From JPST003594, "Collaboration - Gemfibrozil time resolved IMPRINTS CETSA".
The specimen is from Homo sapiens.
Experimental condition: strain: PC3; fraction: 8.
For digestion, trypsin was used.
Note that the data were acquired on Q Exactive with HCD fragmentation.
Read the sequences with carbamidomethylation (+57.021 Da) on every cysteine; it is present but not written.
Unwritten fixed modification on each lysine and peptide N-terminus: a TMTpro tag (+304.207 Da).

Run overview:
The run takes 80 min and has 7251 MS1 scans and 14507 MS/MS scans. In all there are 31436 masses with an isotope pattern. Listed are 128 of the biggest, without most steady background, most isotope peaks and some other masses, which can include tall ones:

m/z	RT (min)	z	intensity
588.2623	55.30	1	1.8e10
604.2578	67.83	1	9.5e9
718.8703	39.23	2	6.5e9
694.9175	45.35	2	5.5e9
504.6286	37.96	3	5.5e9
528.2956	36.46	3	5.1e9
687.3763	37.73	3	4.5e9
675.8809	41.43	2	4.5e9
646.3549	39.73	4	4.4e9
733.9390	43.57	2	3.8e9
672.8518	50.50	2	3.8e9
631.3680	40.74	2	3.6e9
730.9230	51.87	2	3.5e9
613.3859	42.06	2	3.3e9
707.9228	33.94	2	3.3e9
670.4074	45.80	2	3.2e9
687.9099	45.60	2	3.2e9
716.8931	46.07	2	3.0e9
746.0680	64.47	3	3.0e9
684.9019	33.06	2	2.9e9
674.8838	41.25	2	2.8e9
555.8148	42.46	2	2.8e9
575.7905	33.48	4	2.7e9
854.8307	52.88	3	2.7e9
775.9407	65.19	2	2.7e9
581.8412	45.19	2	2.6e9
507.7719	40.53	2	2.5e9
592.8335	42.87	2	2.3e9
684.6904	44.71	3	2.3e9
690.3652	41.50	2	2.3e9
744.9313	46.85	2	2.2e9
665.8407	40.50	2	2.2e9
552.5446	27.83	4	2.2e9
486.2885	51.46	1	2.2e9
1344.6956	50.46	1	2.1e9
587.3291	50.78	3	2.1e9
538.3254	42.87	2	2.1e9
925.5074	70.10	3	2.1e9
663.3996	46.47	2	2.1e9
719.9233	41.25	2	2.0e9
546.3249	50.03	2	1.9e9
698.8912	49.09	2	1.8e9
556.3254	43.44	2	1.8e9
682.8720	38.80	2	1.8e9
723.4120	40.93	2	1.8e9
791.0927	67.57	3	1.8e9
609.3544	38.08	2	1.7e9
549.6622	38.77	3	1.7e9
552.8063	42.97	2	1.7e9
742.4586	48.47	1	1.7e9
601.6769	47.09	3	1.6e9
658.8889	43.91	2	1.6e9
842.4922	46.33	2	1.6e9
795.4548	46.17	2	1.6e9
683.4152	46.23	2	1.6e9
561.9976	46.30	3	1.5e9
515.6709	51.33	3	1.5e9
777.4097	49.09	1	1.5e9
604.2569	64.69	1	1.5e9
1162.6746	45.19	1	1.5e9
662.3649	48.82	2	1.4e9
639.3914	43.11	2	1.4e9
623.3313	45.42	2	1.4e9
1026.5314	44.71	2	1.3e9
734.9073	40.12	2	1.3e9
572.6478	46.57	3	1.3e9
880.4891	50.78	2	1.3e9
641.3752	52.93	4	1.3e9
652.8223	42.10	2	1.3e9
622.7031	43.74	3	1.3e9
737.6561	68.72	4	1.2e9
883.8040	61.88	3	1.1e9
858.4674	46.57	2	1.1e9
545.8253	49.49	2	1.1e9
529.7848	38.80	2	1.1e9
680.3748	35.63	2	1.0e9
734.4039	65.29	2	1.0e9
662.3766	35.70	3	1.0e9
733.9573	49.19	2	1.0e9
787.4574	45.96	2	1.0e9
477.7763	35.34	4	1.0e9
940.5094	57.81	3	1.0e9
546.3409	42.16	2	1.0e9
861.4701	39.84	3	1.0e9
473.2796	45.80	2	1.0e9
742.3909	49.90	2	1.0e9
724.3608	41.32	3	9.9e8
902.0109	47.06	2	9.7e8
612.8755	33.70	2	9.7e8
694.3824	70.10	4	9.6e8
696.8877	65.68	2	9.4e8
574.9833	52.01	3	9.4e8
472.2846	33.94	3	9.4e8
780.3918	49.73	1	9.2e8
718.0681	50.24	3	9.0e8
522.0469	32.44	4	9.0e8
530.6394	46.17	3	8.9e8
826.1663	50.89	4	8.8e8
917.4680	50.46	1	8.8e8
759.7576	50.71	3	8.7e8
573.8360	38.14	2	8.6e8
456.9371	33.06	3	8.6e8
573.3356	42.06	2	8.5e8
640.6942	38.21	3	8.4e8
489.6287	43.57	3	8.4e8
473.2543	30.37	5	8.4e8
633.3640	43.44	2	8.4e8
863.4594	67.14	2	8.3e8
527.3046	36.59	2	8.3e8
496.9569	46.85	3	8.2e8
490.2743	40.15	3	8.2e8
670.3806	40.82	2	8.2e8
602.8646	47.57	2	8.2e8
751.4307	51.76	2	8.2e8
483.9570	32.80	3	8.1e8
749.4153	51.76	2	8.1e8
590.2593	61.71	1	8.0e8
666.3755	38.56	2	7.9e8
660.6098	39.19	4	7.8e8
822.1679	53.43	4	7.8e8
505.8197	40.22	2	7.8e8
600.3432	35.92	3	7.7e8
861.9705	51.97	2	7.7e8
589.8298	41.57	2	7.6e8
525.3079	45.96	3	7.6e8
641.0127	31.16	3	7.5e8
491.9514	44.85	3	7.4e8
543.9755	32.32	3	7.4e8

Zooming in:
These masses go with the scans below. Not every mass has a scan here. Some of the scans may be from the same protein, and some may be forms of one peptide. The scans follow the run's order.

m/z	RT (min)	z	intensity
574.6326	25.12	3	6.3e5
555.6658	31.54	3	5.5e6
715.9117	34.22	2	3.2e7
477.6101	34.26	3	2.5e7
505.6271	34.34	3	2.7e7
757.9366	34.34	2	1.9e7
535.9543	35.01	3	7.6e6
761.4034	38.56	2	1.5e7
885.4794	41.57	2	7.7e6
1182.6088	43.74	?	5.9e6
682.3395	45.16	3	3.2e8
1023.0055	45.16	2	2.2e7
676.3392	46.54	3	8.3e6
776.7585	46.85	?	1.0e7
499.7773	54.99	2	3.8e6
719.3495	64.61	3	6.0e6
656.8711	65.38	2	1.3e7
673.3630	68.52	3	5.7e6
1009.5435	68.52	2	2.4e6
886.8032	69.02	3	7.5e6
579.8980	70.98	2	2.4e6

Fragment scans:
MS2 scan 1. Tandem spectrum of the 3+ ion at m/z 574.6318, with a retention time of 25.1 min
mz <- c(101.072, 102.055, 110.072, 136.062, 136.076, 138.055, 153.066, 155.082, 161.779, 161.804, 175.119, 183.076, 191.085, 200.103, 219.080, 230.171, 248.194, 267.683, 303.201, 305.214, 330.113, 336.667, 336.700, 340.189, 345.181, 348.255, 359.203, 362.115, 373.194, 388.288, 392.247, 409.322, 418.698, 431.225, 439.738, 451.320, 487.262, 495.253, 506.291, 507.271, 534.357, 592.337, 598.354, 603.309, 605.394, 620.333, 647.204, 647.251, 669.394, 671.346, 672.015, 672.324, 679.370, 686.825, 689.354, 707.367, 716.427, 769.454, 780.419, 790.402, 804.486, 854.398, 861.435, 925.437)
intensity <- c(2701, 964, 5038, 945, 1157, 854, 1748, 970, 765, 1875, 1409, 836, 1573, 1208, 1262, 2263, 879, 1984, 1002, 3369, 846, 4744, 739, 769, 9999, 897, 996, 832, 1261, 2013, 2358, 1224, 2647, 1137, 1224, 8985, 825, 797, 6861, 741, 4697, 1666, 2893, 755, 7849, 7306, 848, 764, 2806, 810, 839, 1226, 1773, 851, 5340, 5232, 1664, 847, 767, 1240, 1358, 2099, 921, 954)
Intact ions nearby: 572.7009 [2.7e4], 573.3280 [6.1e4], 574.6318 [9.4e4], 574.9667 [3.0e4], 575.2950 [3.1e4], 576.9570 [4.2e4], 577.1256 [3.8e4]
Labelled peaks:
mz,ion
101.072,immonium Q
305.214,cleaved tag
392.247,b1
451.320,y1
506.291,b2
534.357,y2-CH4SO
592.337,a3
598.354,y2
603.309,b3-NH3
605.394,y3-CH4SO
620.333,b3
669.394,y3
679.370,a4
689.354,b4-H2O
707.367,b4
780.419,y4-NH3
790.402,b5-CH4SO
804.486,y5-CH4SO
854.398,b5
861.435,b6-CH4SO
925.437,b6
Suggested sequence: SNNSM[+15.9949]AQAM[+15.9949]K (firm, 99%)
From: Charged multivesicular body protein 2a (CHMP2A, O43633)

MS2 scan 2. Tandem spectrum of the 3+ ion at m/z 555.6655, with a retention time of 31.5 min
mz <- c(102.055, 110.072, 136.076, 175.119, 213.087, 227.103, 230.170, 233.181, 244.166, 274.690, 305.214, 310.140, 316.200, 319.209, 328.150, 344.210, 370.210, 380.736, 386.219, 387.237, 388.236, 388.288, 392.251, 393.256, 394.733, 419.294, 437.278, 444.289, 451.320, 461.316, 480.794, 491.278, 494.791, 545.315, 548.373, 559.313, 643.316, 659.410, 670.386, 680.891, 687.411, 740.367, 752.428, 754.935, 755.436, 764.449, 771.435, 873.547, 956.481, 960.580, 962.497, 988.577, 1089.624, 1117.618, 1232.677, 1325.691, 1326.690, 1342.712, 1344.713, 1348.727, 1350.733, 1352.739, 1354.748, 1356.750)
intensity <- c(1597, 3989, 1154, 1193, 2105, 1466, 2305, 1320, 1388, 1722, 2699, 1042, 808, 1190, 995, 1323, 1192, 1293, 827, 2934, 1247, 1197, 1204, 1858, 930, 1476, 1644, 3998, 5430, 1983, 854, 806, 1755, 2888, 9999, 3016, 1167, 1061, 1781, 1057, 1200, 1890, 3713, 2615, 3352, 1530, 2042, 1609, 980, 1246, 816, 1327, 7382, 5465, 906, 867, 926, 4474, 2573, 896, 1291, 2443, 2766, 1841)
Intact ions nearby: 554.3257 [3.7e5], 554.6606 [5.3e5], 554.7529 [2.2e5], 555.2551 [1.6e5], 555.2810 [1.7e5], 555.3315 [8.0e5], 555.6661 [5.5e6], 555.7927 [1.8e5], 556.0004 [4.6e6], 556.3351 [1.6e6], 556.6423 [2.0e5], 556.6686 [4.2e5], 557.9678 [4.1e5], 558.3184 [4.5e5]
Labelled peaks:
mz,ion
102.055,immonium E
227.103,int. PE
274.690,y2^2
305.214,cleaved tag
310.140,int. PET-H2O
328.150,int. PET
344.210,b3^2
386.219,b4-NH3^2
394.733,b4^2
451.320,y1
461.316,b1
494.791,b6^2
548.373,y2
559.313,b7^2
659.410,a3
670.386,b3-NH3
687.411,b3
764.449,y4
771.435,b4-NH3
960.580,a6
988.577,b6
1089.624,a7
1117.618,b7
Suggested sequence: RPETISEPK (firm, 99%)
From: Tyrosyl-DNA phosphodiesterase 2 (TDP2, O95551)

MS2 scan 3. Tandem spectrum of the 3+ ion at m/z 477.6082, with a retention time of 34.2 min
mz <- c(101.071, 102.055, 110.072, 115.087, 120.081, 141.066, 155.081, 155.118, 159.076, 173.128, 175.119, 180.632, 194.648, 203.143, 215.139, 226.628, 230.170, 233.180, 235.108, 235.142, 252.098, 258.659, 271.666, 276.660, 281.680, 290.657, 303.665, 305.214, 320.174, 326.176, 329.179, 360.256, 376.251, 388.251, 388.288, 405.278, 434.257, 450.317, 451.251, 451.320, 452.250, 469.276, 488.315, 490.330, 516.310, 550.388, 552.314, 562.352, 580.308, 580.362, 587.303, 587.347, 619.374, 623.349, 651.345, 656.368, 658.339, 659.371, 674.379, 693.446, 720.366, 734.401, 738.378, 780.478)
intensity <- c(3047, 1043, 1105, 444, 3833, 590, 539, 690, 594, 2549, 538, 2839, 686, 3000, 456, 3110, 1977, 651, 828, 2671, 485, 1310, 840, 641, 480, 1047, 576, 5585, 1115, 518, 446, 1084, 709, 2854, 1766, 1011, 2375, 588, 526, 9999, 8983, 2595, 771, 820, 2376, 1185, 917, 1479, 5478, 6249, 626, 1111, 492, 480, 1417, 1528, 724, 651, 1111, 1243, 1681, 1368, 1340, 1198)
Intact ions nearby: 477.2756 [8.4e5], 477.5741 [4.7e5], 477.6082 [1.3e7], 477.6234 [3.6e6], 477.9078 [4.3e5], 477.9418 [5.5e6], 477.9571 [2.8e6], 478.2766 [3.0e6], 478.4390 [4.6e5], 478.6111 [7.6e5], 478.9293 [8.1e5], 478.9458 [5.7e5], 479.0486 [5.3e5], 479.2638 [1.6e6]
Labelled peaks:
mz,ion
101.071,immonium Q
102.055,immonium E
281.680,y2-H2O^2
305.214,cleaved tag
451.320,y1
452.250,b1
516.310,b2-CH4SO
552.314,a2
562.352,y2-H2O
580.308,b2
580.362,y2
587.347,b3-CH4SO
623.349,a3
651.345,b3
674.379,b4-CH4SO
693.446,y3
720.366,b4-H2O
738.378,b4
780.478,y4
Suggested sequence: M[+15.9949]QASIEK (firm, 99%)
From: Nucleophosmin (NPM1, P06748)

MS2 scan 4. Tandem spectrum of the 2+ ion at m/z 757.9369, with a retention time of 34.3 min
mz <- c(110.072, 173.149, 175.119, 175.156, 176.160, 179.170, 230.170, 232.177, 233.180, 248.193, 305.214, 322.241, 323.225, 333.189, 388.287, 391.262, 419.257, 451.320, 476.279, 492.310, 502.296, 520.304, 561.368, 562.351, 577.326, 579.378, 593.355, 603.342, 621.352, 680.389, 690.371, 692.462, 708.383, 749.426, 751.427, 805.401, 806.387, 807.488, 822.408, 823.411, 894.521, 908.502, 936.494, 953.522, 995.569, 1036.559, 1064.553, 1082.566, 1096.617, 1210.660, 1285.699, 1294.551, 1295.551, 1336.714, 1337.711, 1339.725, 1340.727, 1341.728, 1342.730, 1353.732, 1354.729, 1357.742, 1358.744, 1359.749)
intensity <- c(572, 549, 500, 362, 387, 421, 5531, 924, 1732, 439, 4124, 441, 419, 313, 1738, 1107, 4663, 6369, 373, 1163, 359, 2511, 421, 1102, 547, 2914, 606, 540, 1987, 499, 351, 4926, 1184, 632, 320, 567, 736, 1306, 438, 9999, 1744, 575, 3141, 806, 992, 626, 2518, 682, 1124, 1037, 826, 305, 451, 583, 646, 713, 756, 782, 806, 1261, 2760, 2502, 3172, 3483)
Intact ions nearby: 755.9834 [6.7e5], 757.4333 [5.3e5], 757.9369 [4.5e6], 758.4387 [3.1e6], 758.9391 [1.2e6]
Labelled peaks:
mz,ion
305.214,cleaved tag
391.262,a1
419.257,b1
451.320,y1
492.310,a2
502.296,b2-H2O
520.304,b2
561.368,y2-H2O
562.351,y2-NH3
579.378,y2
593.355,a3
603.342,b3-H2O
621.352,b3
680.389,a4
690.371,b4-H2O
692.462,y3
708.383,b4
749.426,parent-NH3^2
805.401,b5-H2O
806.387,b5-NH3
807.488,y4
823.411,b5
894.521,y5
908.502,a6
936.494,b6
995.569,y6
1036.559,a7
1064.553,b7
1096.617,y7
Suggested sequence: NTTSDLQK (firm, 99%)
From: Hepatoma-derived growth factor-related protein 3 (HDGFL3, Q9Y3E1)

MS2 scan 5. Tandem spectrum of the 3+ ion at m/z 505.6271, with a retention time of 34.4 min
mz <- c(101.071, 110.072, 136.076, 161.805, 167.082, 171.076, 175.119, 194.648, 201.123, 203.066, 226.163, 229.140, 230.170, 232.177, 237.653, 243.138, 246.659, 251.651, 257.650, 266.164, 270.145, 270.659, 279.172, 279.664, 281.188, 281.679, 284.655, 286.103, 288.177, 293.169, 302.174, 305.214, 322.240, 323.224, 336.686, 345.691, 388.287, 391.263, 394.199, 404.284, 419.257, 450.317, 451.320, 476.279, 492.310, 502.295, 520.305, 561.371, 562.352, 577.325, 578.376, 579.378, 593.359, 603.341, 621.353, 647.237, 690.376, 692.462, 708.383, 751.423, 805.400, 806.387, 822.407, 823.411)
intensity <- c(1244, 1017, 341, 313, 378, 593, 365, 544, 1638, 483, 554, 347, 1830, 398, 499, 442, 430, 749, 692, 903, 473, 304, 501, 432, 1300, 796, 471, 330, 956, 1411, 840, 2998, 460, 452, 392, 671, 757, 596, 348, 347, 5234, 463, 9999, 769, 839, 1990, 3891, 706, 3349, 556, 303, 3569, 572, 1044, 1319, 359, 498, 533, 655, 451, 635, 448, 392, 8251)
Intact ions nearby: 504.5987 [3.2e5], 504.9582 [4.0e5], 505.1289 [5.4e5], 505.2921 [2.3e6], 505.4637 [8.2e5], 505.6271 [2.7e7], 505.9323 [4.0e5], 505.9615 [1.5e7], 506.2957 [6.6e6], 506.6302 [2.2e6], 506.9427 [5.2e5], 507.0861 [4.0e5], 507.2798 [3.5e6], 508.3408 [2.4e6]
The same neutral mass as scan 4, in a different charge state and at about the same time. Recurring here: that scan's b1, b2, b3, b4, b5, y1, y2 and y3.
Labelled peaks:
mz,ion
101.071,immonium Q
203.066,int. SD
226.163,y1^2
281.679,y2-NH3^2
305.214,cleaved tag
391.263,a1
419.257,b1
451.320,y1
492.310,a2
502.295,b2-H2O
520.305,b2
561.371,y2-H2O
562.352,y2-NH3
579.378,y2
593.359,a3
603.341,b3-H2O
621.353,b3
690.376,b4-H2O
692.462,y3
708.383,b4
805.400,b5-H2O
806.387,b5-NH3
823.411,b5
Suggested sequence: NTTSDLQK (firm, 99%)
From: Hepatoma-derived growth factor-related protein 3 (HDGFL3, Q9Y3E1)

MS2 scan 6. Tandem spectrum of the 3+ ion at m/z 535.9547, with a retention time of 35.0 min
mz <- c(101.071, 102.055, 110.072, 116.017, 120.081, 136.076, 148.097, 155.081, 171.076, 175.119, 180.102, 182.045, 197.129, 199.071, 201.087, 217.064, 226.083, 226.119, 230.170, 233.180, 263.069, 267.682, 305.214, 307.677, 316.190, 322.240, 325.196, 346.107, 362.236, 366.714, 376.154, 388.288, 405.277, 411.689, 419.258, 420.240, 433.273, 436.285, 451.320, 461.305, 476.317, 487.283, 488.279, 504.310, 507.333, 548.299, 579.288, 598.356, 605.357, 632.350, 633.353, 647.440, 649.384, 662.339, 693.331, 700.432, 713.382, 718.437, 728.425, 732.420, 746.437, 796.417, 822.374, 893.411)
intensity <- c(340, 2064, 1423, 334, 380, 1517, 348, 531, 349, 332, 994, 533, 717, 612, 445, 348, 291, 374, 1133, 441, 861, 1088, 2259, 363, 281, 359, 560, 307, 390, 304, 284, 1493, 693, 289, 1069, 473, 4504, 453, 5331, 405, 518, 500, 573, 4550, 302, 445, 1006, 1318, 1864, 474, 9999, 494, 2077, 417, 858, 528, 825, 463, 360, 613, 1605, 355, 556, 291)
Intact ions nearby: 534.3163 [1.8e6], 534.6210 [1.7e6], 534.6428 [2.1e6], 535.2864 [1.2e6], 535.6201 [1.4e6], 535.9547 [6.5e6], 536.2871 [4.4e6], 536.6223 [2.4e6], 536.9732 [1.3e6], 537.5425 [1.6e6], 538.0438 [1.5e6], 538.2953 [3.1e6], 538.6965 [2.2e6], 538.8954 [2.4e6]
Labelled peaks:
mz,ion
101.071,immonium Q
102.055,immonium E
201.087,int. AE
263.069,int. M[+15.9949]D
305.214,cleaved tag
376.154,int. IM[+15.9949]D
405.277,a1
433.273,b1
451.320,y1
476.317,a2
487.283,b2-NH3
504.310,b2
598.356,y2
605.357,a3
633.353,b3
649.384,y3-CH4SO
713.382,y3
718.437,a4
728.425,b4-H2O
746.437,b4
796.417,y4-CH4SO
Suggested sequence: QAEIM[+15.9949]DM[+15.9949]K (firm, 99%)
From: Charged multivesicular body protein 2a (CHMP2A, O43633)

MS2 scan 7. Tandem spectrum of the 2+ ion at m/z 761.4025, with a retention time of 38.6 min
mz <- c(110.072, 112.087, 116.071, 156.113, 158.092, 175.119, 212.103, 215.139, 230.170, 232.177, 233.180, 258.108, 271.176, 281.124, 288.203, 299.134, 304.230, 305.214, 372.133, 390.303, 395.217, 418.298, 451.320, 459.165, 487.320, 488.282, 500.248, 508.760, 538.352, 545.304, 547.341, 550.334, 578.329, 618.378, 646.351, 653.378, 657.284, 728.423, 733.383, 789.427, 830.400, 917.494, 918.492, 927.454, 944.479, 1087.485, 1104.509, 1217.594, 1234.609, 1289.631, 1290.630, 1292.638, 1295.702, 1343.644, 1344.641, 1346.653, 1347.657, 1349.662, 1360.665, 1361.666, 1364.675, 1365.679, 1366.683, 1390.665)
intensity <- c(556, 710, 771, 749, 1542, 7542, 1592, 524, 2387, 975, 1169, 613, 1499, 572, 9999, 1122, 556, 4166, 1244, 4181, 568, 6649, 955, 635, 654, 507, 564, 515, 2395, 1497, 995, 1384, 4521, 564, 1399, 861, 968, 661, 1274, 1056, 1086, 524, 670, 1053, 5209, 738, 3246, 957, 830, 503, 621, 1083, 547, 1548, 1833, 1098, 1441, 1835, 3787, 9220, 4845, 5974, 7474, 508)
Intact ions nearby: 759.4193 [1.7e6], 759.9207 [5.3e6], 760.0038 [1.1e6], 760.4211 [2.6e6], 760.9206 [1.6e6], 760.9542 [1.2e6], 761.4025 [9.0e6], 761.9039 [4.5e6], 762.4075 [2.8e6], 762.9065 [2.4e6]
Labelled peaks:
mz,ion
112.087,immonium R-NH3
158.092,y1-NH3
175.119,y1
212.103,int. PN
258.108,int. GAE
271.176,y2-NH3
281.124,int. PNS-H2O
288.203,y2
299.134,int. PNS
305.214,cleaved tag
372.133,int. CPN
390.303,a1
418.298,b1
459.165,int. CPNS
488.282,y4
545.304,y5
550.334,a2
578.329,b2
646.351,y6
733.383,y7
789.427,b4
830.400,y8-NH3
927.454,y9-NH3
944.479,y9
1087.485,y10-NH3
1104.509,y10
1234.609,b9
Suggested sequence: LCPNSTGAEIR (firm, 99%)
From: 26S proteasome regulatory subunit 7 (PSMC2, P35998)

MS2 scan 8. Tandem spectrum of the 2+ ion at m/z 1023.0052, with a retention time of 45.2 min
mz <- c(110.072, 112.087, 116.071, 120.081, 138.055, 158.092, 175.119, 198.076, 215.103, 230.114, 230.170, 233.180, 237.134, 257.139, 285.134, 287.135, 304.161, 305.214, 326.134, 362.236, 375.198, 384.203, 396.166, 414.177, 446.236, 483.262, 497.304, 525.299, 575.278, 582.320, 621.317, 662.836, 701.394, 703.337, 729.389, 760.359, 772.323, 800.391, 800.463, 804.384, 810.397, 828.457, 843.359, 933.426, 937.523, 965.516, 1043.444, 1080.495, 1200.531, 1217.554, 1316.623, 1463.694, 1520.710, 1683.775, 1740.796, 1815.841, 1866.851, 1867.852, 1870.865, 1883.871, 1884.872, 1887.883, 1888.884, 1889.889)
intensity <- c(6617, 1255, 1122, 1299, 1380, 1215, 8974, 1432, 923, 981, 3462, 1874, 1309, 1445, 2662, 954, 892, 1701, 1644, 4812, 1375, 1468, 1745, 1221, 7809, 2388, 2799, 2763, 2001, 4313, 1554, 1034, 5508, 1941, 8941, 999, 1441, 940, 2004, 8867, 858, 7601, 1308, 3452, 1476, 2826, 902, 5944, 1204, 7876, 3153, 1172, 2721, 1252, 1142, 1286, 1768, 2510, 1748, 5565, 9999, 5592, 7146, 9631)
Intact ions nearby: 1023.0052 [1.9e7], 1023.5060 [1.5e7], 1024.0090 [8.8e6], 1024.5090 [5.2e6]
Labelled peaks:
mz,ion
110.072,immonium H
112.087,immonium R-NH3
120.081,immonium F
158.092,y1-NH3
175.119,y1
230.114,int. TQ
237.134,int. VH
257.139,int. HF-CO
285.134,int. HF
287.135,y2-NH3
304.161,y2
305.214,cleaved tag
362.236,b1
375.198,y3
384.203,int. FVH
396.166,int. HFE-H2O
414.177,int. HFE
446.236,y4
497.304,a2
525.299,b2
575.278,y5
582.320,b3
621.317,b8^2
662.836,b9-H2O^2
701.394,a4
703.337,y6
729.389,b4
800.391,b11^2
800.463,a5
804.384,y7
828.457,b5
933.426,y8
937.523,a6
965.516,b6
1080.495,y9
1200.531,y10-NH3
1217.554,y10
1316.623,y11
1463.694,y12
1520.710,y13
1683.775,y14
Suggested sequence: GYGFVHFETQEAAER (firm, 99%)
From: Polyadenylate-binding protein 1 (PABPC1, P11940)

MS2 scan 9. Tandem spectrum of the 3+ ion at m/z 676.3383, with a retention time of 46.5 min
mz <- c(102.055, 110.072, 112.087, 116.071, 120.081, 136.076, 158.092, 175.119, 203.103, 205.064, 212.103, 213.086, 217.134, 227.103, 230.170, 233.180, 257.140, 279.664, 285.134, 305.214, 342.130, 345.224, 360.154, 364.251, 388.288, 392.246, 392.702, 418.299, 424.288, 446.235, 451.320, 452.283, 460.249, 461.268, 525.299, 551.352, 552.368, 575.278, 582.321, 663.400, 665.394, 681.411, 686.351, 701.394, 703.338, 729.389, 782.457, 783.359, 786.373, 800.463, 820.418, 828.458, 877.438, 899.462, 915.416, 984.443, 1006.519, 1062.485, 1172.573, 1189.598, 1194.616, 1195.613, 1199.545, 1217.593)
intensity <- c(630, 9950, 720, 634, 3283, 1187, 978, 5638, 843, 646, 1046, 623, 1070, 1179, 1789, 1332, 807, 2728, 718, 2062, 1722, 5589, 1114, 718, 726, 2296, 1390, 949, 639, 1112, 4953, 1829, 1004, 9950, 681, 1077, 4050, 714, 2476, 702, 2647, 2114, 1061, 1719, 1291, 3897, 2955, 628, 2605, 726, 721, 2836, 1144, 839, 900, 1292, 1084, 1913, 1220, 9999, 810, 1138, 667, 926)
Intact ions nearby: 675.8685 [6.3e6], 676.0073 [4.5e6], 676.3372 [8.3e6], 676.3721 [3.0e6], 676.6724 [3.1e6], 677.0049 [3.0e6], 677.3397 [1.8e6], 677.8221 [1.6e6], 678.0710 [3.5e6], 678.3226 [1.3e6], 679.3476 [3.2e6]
Compared with scan 8, the neutral mass is about 18.00 Da lighter. Shared peaks include scan 8's b2, b3, b4, b5, y1, y4, y5 and y6. Moved by the same mass: that scan's y7 to 786.373, y8 to 915.416, y9 to 1062.485, y10 to 1199.545.
Labelled peaks:
mz,ion
102.055,immonium E
110.072,immonium H
112.087,immonium R-NH3
120.081,immonium F
136.076,immonium Y
158.092,y1-NH3
175.119,y1
305.214,cleaved tag
360.154,int. FET[-18.0106]
446.235,y4
525.299,b2
575.278,y5
582.321,b3
701.394,a4
703.338,y6
729.389,b4
786.373,y7
800.463,a5
828.458,b5
915.416,y8
1062.485,y9
1199.545,y10
Suggested sequence: GYGFVHFET[-18.0106]QEAAER (good, 90%)
From: Polyadenylate-binding protein 1 (PABPC1, P11940)

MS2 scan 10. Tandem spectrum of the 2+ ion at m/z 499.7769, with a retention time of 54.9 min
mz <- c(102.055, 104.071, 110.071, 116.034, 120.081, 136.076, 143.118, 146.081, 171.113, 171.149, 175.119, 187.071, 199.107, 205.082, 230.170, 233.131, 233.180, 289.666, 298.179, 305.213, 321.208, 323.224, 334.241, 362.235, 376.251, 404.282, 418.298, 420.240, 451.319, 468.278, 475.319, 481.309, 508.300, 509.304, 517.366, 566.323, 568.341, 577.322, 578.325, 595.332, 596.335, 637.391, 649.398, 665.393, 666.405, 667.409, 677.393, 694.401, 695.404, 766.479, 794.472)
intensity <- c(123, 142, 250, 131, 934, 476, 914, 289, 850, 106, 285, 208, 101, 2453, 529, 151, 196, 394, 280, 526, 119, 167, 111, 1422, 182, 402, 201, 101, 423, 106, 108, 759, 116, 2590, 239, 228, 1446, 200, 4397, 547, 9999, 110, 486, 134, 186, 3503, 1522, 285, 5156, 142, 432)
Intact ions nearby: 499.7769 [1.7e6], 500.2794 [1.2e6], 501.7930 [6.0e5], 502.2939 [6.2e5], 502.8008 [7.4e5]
Labelled peaks:
mz,ion
116.034,y1-H2O
120.081,immonium F
143.118,int. VA-CO
171.113,int. VA
187.071,y2-H2O
205.082,y2
305.213,cleaved tag
334.241,a1
362.235,b1
481.309,a2
509.304,b2
568.341,a3
578.325,b3-H2O
596.335,b3
667.409,a4
677.393,b4-H2O
695.404,b4
766.479,a5
794.472,b5
Suggested sequence: GFSVVAD (good, 90%)
From: LIM and SH3 domain protein 1 (LASP1, Q14847)

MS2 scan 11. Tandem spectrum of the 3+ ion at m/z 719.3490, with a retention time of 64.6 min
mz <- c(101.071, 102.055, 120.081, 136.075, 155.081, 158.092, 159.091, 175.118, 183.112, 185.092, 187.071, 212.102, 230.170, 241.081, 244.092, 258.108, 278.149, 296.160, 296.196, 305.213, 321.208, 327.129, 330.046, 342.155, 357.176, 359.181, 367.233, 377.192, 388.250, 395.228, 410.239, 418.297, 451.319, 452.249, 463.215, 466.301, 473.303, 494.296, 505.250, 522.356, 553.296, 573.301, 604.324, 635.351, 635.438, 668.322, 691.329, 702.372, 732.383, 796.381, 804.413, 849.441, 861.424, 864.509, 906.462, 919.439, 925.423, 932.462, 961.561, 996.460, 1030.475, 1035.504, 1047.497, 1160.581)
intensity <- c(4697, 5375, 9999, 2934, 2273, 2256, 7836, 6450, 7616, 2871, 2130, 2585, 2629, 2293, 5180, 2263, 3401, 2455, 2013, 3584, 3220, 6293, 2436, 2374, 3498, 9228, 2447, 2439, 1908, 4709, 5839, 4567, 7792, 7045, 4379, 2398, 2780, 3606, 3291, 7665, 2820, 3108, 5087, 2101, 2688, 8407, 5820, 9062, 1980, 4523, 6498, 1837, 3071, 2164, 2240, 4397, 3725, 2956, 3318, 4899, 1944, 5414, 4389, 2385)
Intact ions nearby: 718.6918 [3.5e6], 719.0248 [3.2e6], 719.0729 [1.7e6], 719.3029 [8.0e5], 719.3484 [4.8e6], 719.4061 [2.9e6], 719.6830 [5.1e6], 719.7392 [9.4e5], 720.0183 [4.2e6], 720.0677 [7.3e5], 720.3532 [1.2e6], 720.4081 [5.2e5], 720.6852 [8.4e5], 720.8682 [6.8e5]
Labelled peaks:
mz,ion
101.071,immonium Q
102.055,immonium E
158.092,y1-NH3
159.091,immonium W
175.118,y1
305.213,cleaved tag
357.176,int. IQD
359.181,y2-H2O
377.192,y2
452.249,b1
505.250,y3
553.296,b2
604.324,b3-CH4SO
668.322,b3
691.329,y4
732.383,b4-CH4SO
796.381,b4
804.413,y5
861.424,b5-CH4SO
919.439,y6
925.423,b5
932.462,b6-CH4SO
996.460,b6
1030.475,y7-NH3
1047.497,y7
1160.581,y8
Suggested sequence: M[+15.9949]TDQEAIQDLWQW[+15.9949]R (good, 90%)
From: Nucleophosmin (NPM1, P06748)

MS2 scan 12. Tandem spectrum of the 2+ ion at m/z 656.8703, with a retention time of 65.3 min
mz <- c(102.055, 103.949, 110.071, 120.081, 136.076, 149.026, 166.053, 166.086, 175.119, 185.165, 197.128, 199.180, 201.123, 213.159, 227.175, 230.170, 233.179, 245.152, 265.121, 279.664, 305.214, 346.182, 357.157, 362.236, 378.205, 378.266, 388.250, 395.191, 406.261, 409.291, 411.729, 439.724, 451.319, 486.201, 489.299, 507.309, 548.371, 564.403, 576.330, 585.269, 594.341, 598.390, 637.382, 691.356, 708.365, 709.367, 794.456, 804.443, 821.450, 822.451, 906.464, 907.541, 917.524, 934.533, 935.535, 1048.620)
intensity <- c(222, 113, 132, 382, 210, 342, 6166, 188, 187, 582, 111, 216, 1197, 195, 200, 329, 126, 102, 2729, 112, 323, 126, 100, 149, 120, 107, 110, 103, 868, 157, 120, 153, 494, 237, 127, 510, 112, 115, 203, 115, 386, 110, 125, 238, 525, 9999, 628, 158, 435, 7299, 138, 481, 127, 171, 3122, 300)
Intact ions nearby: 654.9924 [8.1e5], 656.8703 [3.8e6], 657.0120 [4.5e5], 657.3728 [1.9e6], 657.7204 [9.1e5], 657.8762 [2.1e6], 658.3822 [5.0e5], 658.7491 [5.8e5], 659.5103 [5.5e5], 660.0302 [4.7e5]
Labelled peaks:
mz,ion
102.055,y1-CH4SO
166.053,y1
185.165,int. LV-CO
199.180,int. LL-CO
201.123,y2-CH4SO
213.159,int. LV
227.175,int. LL
265.121,y2
305.214,cleaved tag
378.205,y3
378.266,a1
406.261,b1
489.299,b2-H2O
507.309,b2
576.330,b3-H2O
594.341,b3
691.356,b4-H2O
709.367,b4
794.456,a5
804.443,b5-H2O
822.451,b5
907.541,a6
917.524,b6-H2O
935.535,b6
1048.620,b7
Suggested sequence: TTSDLLLVM[+15.9949] (firm, 99%)
From: UTP--glucose-1-phosphate uridylyltransferase (UGP2, Q16851)

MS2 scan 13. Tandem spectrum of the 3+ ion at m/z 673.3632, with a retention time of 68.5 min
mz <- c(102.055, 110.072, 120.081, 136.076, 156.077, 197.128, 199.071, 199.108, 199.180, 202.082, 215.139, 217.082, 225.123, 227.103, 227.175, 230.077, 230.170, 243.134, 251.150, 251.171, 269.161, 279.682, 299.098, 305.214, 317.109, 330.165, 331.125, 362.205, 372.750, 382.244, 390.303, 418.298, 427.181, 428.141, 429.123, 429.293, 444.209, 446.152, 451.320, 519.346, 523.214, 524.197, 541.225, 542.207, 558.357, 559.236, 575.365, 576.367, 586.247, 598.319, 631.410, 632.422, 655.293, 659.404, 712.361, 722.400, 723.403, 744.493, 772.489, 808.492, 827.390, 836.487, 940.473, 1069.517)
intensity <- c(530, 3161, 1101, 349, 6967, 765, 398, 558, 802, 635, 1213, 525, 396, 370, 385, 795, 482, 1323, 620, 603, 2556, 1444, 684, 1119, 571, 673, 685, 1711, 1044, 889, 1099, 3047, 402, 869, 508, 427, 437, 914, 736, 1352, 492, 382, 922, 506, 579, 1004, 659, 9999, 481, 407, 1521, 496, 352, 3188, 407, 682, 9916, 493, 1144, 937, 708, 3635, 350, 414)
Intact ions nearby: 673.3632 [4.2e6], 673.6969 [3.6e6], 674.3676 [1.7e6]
Labelled peaks:
mz,ion
102.055,immonium E
110.072,immonium H
156.077,y1
199.071,int. SE-H2O
199.180,int. LL-CO
202.082,int. NS
215.139,int. LE-CO
217.082,int. SE
225.123,int. LE-H2O
227.175,int. LL
230.077,int. DN
243.134,int. LE
251.150,y2-H2O
269.161,y2
299.098,int. DNS-H2O
305.214,cleaved tag
317.109,int. DNS
330.165,int. SEL
331.125,int. NSE
382.244,y3
390.303,a1
418.298,b1
444.209,int. NSEL
446.152,int. DNSE
519.346,b2
558.357,b3-H2O
576.367,b3
598.319,y5
659.404,b4-CH4SO
712.361,y6
723.403,b4
772.489,b5-CH4SO
808.492,a5
827.390,y7
836.487,b5
940.473,y8
1069.517,y9
Suggested sequence: ITGM[+15.9949]LLEIDNSELLH (firm, 99%)
From: Polyadenylate-binding protein 1 (PABPC1, P11940) (or a close relative)

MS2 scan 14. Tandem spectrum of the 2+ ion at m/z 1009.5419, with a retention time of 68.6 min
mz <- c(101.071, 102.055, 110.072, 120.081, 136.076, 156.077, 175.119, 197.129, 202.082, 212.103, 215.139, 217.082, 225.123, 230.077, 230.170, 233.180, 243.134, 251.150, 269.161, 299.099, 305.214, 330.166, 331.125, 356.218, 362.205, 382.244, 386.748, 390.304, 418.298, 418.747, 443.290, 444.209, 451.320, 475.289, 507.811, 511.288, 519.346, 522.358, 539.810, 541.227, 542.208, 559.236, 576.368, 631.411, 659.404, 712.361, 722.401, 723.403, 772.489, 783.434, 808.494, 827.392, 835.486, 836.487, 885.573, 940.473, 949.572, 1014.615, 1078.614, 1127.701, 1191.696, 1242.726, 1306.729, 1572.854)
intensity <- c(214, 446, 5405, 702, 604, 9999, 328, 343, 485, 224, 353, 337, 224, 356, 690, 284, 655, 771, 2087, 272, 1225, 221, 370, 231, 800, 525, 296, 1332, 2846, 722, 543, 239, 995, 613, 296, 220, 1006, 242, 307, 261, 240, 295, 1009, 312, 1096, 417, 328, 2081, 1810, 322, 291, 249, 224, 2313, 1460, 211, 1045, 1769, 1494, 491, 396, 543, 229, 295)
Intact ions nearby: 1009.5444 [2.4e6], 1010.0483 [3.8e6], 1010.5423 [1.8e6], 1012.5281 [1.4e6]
Same neutral mass as scan 13, in a different charge state and at about the same time. Recurring here: that scan's b4, b5, y1, y2, y3, y6, y7 and y8.
Labelled peaks:
mz,ion
102.055,immonium E
110.072,immonium H
156.077,y1
202.082,int. NS
215.139,int. LE-CO
217.082,int. SE
225.123,int. LE-H2O
230.077,int. DN
243.134,int. LE
251.150,y2-H2O
269.161,y2
305.214,cleaved tag
330.166,int. SEL
331.125,int. NSE
356.218,int. LLE
382.244,y3
390.304,a1
418.298,b1
444.209,int. NSEL
511.288,y4
519.346,b2
576.368,b3
659.404,b4-CH4SO
712.361,y6
723.403,b4
772.489,b5-CH4SO
808.494,a5
827.392,y7
836.487,b5
885.573,b6-CH4SO
940.473,y8
949.572,b6
1014.615,b7-CH4SO
1078.614,b7
1127.701,b8-CH4SO
1191.696,b8
1242.726,b9-CH4SO
1306.729,b9
1572.854,b12-CH4SO
Suggested sequence: ITGM[+15.9949]LLEIDNSELLH (firm, 99%)
From: Polyadenylate-binding protein 1 (PABPC1, P11940) (or a close relative)

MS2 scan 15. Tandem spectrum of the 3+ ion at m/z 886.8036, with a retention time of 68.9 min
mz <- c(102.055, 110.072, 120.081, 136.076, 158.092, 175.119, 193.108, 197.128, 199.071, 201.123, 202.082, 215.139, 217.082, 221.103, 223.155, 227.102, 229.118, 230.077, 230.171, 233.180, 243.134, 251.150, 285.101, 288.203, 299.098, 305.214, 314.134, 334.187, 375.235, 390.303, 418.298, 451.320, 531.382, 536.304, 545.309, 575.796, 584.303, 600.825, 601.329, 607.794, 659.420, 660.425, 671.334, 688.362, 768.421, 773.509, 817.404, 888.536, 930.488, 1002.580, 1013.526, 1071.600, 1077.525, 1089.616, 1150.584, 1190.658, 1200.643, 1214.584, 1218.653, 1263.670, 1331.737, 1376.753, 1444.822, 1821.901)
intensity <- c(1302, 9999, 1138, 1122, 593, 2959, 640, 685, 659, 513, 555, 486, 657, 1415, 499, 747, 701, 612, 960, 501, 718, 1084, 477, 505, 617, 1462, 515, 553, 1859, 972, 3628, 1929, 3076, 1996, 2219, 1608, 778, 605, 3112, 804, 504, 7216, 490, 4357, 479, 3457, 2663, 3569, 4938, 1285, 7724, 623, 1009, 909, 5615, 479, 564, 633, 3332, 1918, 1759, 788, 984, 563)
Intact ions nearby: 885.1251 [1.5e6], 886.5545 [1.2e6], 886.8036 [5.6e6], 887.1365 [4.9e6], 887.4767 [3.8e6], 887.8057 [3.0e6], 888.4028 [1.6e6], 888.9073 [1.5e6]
Labelled peaks:
mz,ion
102.055,immonium E
110.072,immonium H
158.092,y1-NH3
175.119,y1
199.071,int. SE-H2O
201.123,int. SL
202.082,int. NS
215.139,int. LE-CO
217.082,int. SE
223.155,int. LH-CO
227.102,int. PE
229.118,int. ID
230.077,int. DN
243.134,int. LE
251.150,int. LH
285.101,int. HM[+15.9949]
288.203,y2
305.214,cleaved tag
314.134,int. ESP
375.235,y3
390.303,a1
418.298,b1
531.382,b2
575.796,y10-CH4SO^2
584.303,y5-NH3
601.329,y5
607.794,y10^2
660.425,b3
671.334,y6-NH3
688.362,y6
773.509,b4
817.404,y7
888.536,b5
930.488,y8
1002.580,b6
1013.526,y9-CH4SO
1071.600,b7-H2O
1077.525,y9
1089.616,b7
1150.584,y10-CH4SO
1190.658,a8
1200.643,b8-H2O
1214.584,y10
1218.653,b8
1263.670,y11-CH4SO
1331.737,b9
1376.753,y12-CH4SO
1444.822,b10
1821.901,y16-CH4SO
Suggested sequence: LLEIDNSELLHM[+15.9949]LESPESLR (firm, 99%)
From: Polyadenylate-binding protein 1 (PABPC1, P11940) (or a close relative)

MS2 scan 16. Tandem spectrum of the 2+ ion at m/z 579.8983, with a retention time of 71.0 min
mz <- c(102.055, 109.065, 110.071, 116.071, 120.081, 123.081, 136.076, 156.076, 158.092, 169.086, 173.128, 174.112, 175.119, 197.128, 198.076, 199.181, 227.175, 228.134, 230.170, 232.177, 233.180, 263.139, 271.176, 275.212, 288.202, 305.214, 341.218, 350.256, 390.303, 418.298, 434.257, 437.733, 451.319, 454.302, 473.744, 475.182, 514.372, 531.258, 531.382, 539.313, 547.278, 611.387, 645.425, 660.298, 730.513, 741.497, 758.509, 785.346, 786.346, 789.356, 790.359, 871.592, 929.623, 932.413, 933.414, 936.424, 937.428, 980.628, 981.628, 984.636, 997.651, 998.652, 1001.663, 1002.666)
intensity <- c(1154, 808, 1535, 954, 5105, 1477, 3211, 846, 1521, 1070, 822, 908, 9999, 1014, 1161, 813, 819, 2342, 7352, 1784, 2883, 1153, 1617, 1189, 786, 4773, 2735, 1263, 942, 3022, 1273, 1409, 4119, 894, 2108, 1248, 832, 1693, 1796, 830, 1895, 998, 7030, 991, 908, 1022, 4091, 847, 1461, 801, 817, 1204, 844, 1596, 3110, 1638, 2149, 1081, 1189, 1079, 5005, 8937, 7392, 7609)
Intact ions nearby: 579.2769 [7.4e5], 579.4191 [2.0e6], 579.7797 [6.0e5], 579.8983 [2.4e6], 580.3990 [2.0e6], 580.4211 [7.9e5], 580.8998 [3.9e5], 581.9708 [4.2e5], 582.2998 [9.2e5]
Labelled peaks:
mz,ion
158.092,y1-NH3
175.119,y1
271.176,y2-NH3
288.202,y2
305.214,cleaved tag
341.218,int. NLI
390.303,a1
418.298,b1
454.302,int. NLIL
514.372,y4
645.425,b3
730.513,a4
741.497,y6
758.509,b4
871.592,b5
Suggested sequence: LNLILIR (tentative, 40%) / LNLLLLR (tentative, 40%) / LLNILIR (speculative, 5%)
From: Protein ABHD13 (ABHD13, Q7L211) (or a close relative)

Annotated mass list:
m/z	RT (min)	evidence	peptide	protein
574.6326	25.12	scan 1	SNNSM[+15.9949]AQAM[+15.9949]K	CHMP2A
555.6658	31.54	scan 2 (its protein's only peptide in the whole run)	RPETISEPK	TDP2 (rests on one peptide)
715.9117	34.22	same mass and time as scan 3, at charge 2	M[+15.9949]QASIEK	NPM1
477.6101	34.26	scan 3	M[+15.9949]QASIEK	NPM1
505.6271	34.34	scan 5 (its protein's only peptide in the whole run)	NTTSDLQK	HDGFL3 (rests on one peptide)
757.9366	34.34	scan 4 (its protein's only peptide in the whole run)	NTTSDLQK	HDGFL3 (rests on one peptide)
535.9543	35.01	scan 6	QAEIM[+15.9949]DM[+15.9949]K	CHMP2A
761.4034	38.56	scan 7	LCPNSTGAEIR	PSMC2
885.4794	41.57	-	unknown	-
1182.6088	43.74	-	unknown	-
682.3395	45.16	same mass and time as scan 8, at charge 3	GYGFVHFETQEAAER	PABPC1
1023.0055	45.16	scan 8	GYGFVHFETQEAAER	PABPC1
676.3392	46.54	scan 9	GYGFVHFET[-18.0106]QEAAER	PABPC1
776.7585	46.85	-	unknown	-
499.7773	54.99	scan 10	GFSVVAD	LASP1
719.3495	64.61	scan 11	M[+15.9949]TDQEAIQDLWQW[+15.9949]R	NPM1
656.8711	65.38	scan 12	TTSDLLLVM[+15.9949]	UGP2
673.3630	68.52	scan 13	ITGM[+15.9949]LLEIDNSELLH	PABPC1 (or a close relative)
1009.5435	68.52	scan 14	ITGM[+15.9949]LLEIDNSELLH	PABPC1 (or a close relative)
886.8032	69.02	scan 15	LLEIDNSELLHM[+15.9949]LESPESLR	PABPC1 (or a close relative)
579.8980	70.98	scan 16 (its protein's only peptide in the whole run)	LNLILIR (I or L uncertain)	ABHD13 (or a close relative) (rests on one peptide)

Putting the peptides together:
- Scans 1 and 6: 2 peptides of Charged multivesicular body protein 2a (CHMP2A, O43633). These scans cover residues 95-104 and 132-139 of its 222 residues.
- Scans 3 and 11: 2 peptides of Nucleophosmin (NPM1, P06748). These scans cover residues 251-257 and 278-291 of its 294 residues.
- Scans 8, 9, 13, 14 and 15: 3 peptides of Polyadenylate-binding protein 1 (PABPC1, P11940). These scans cover residues 139-153 and 581-604 of its 636 residues. 2 of the peptides could also come from a close relative.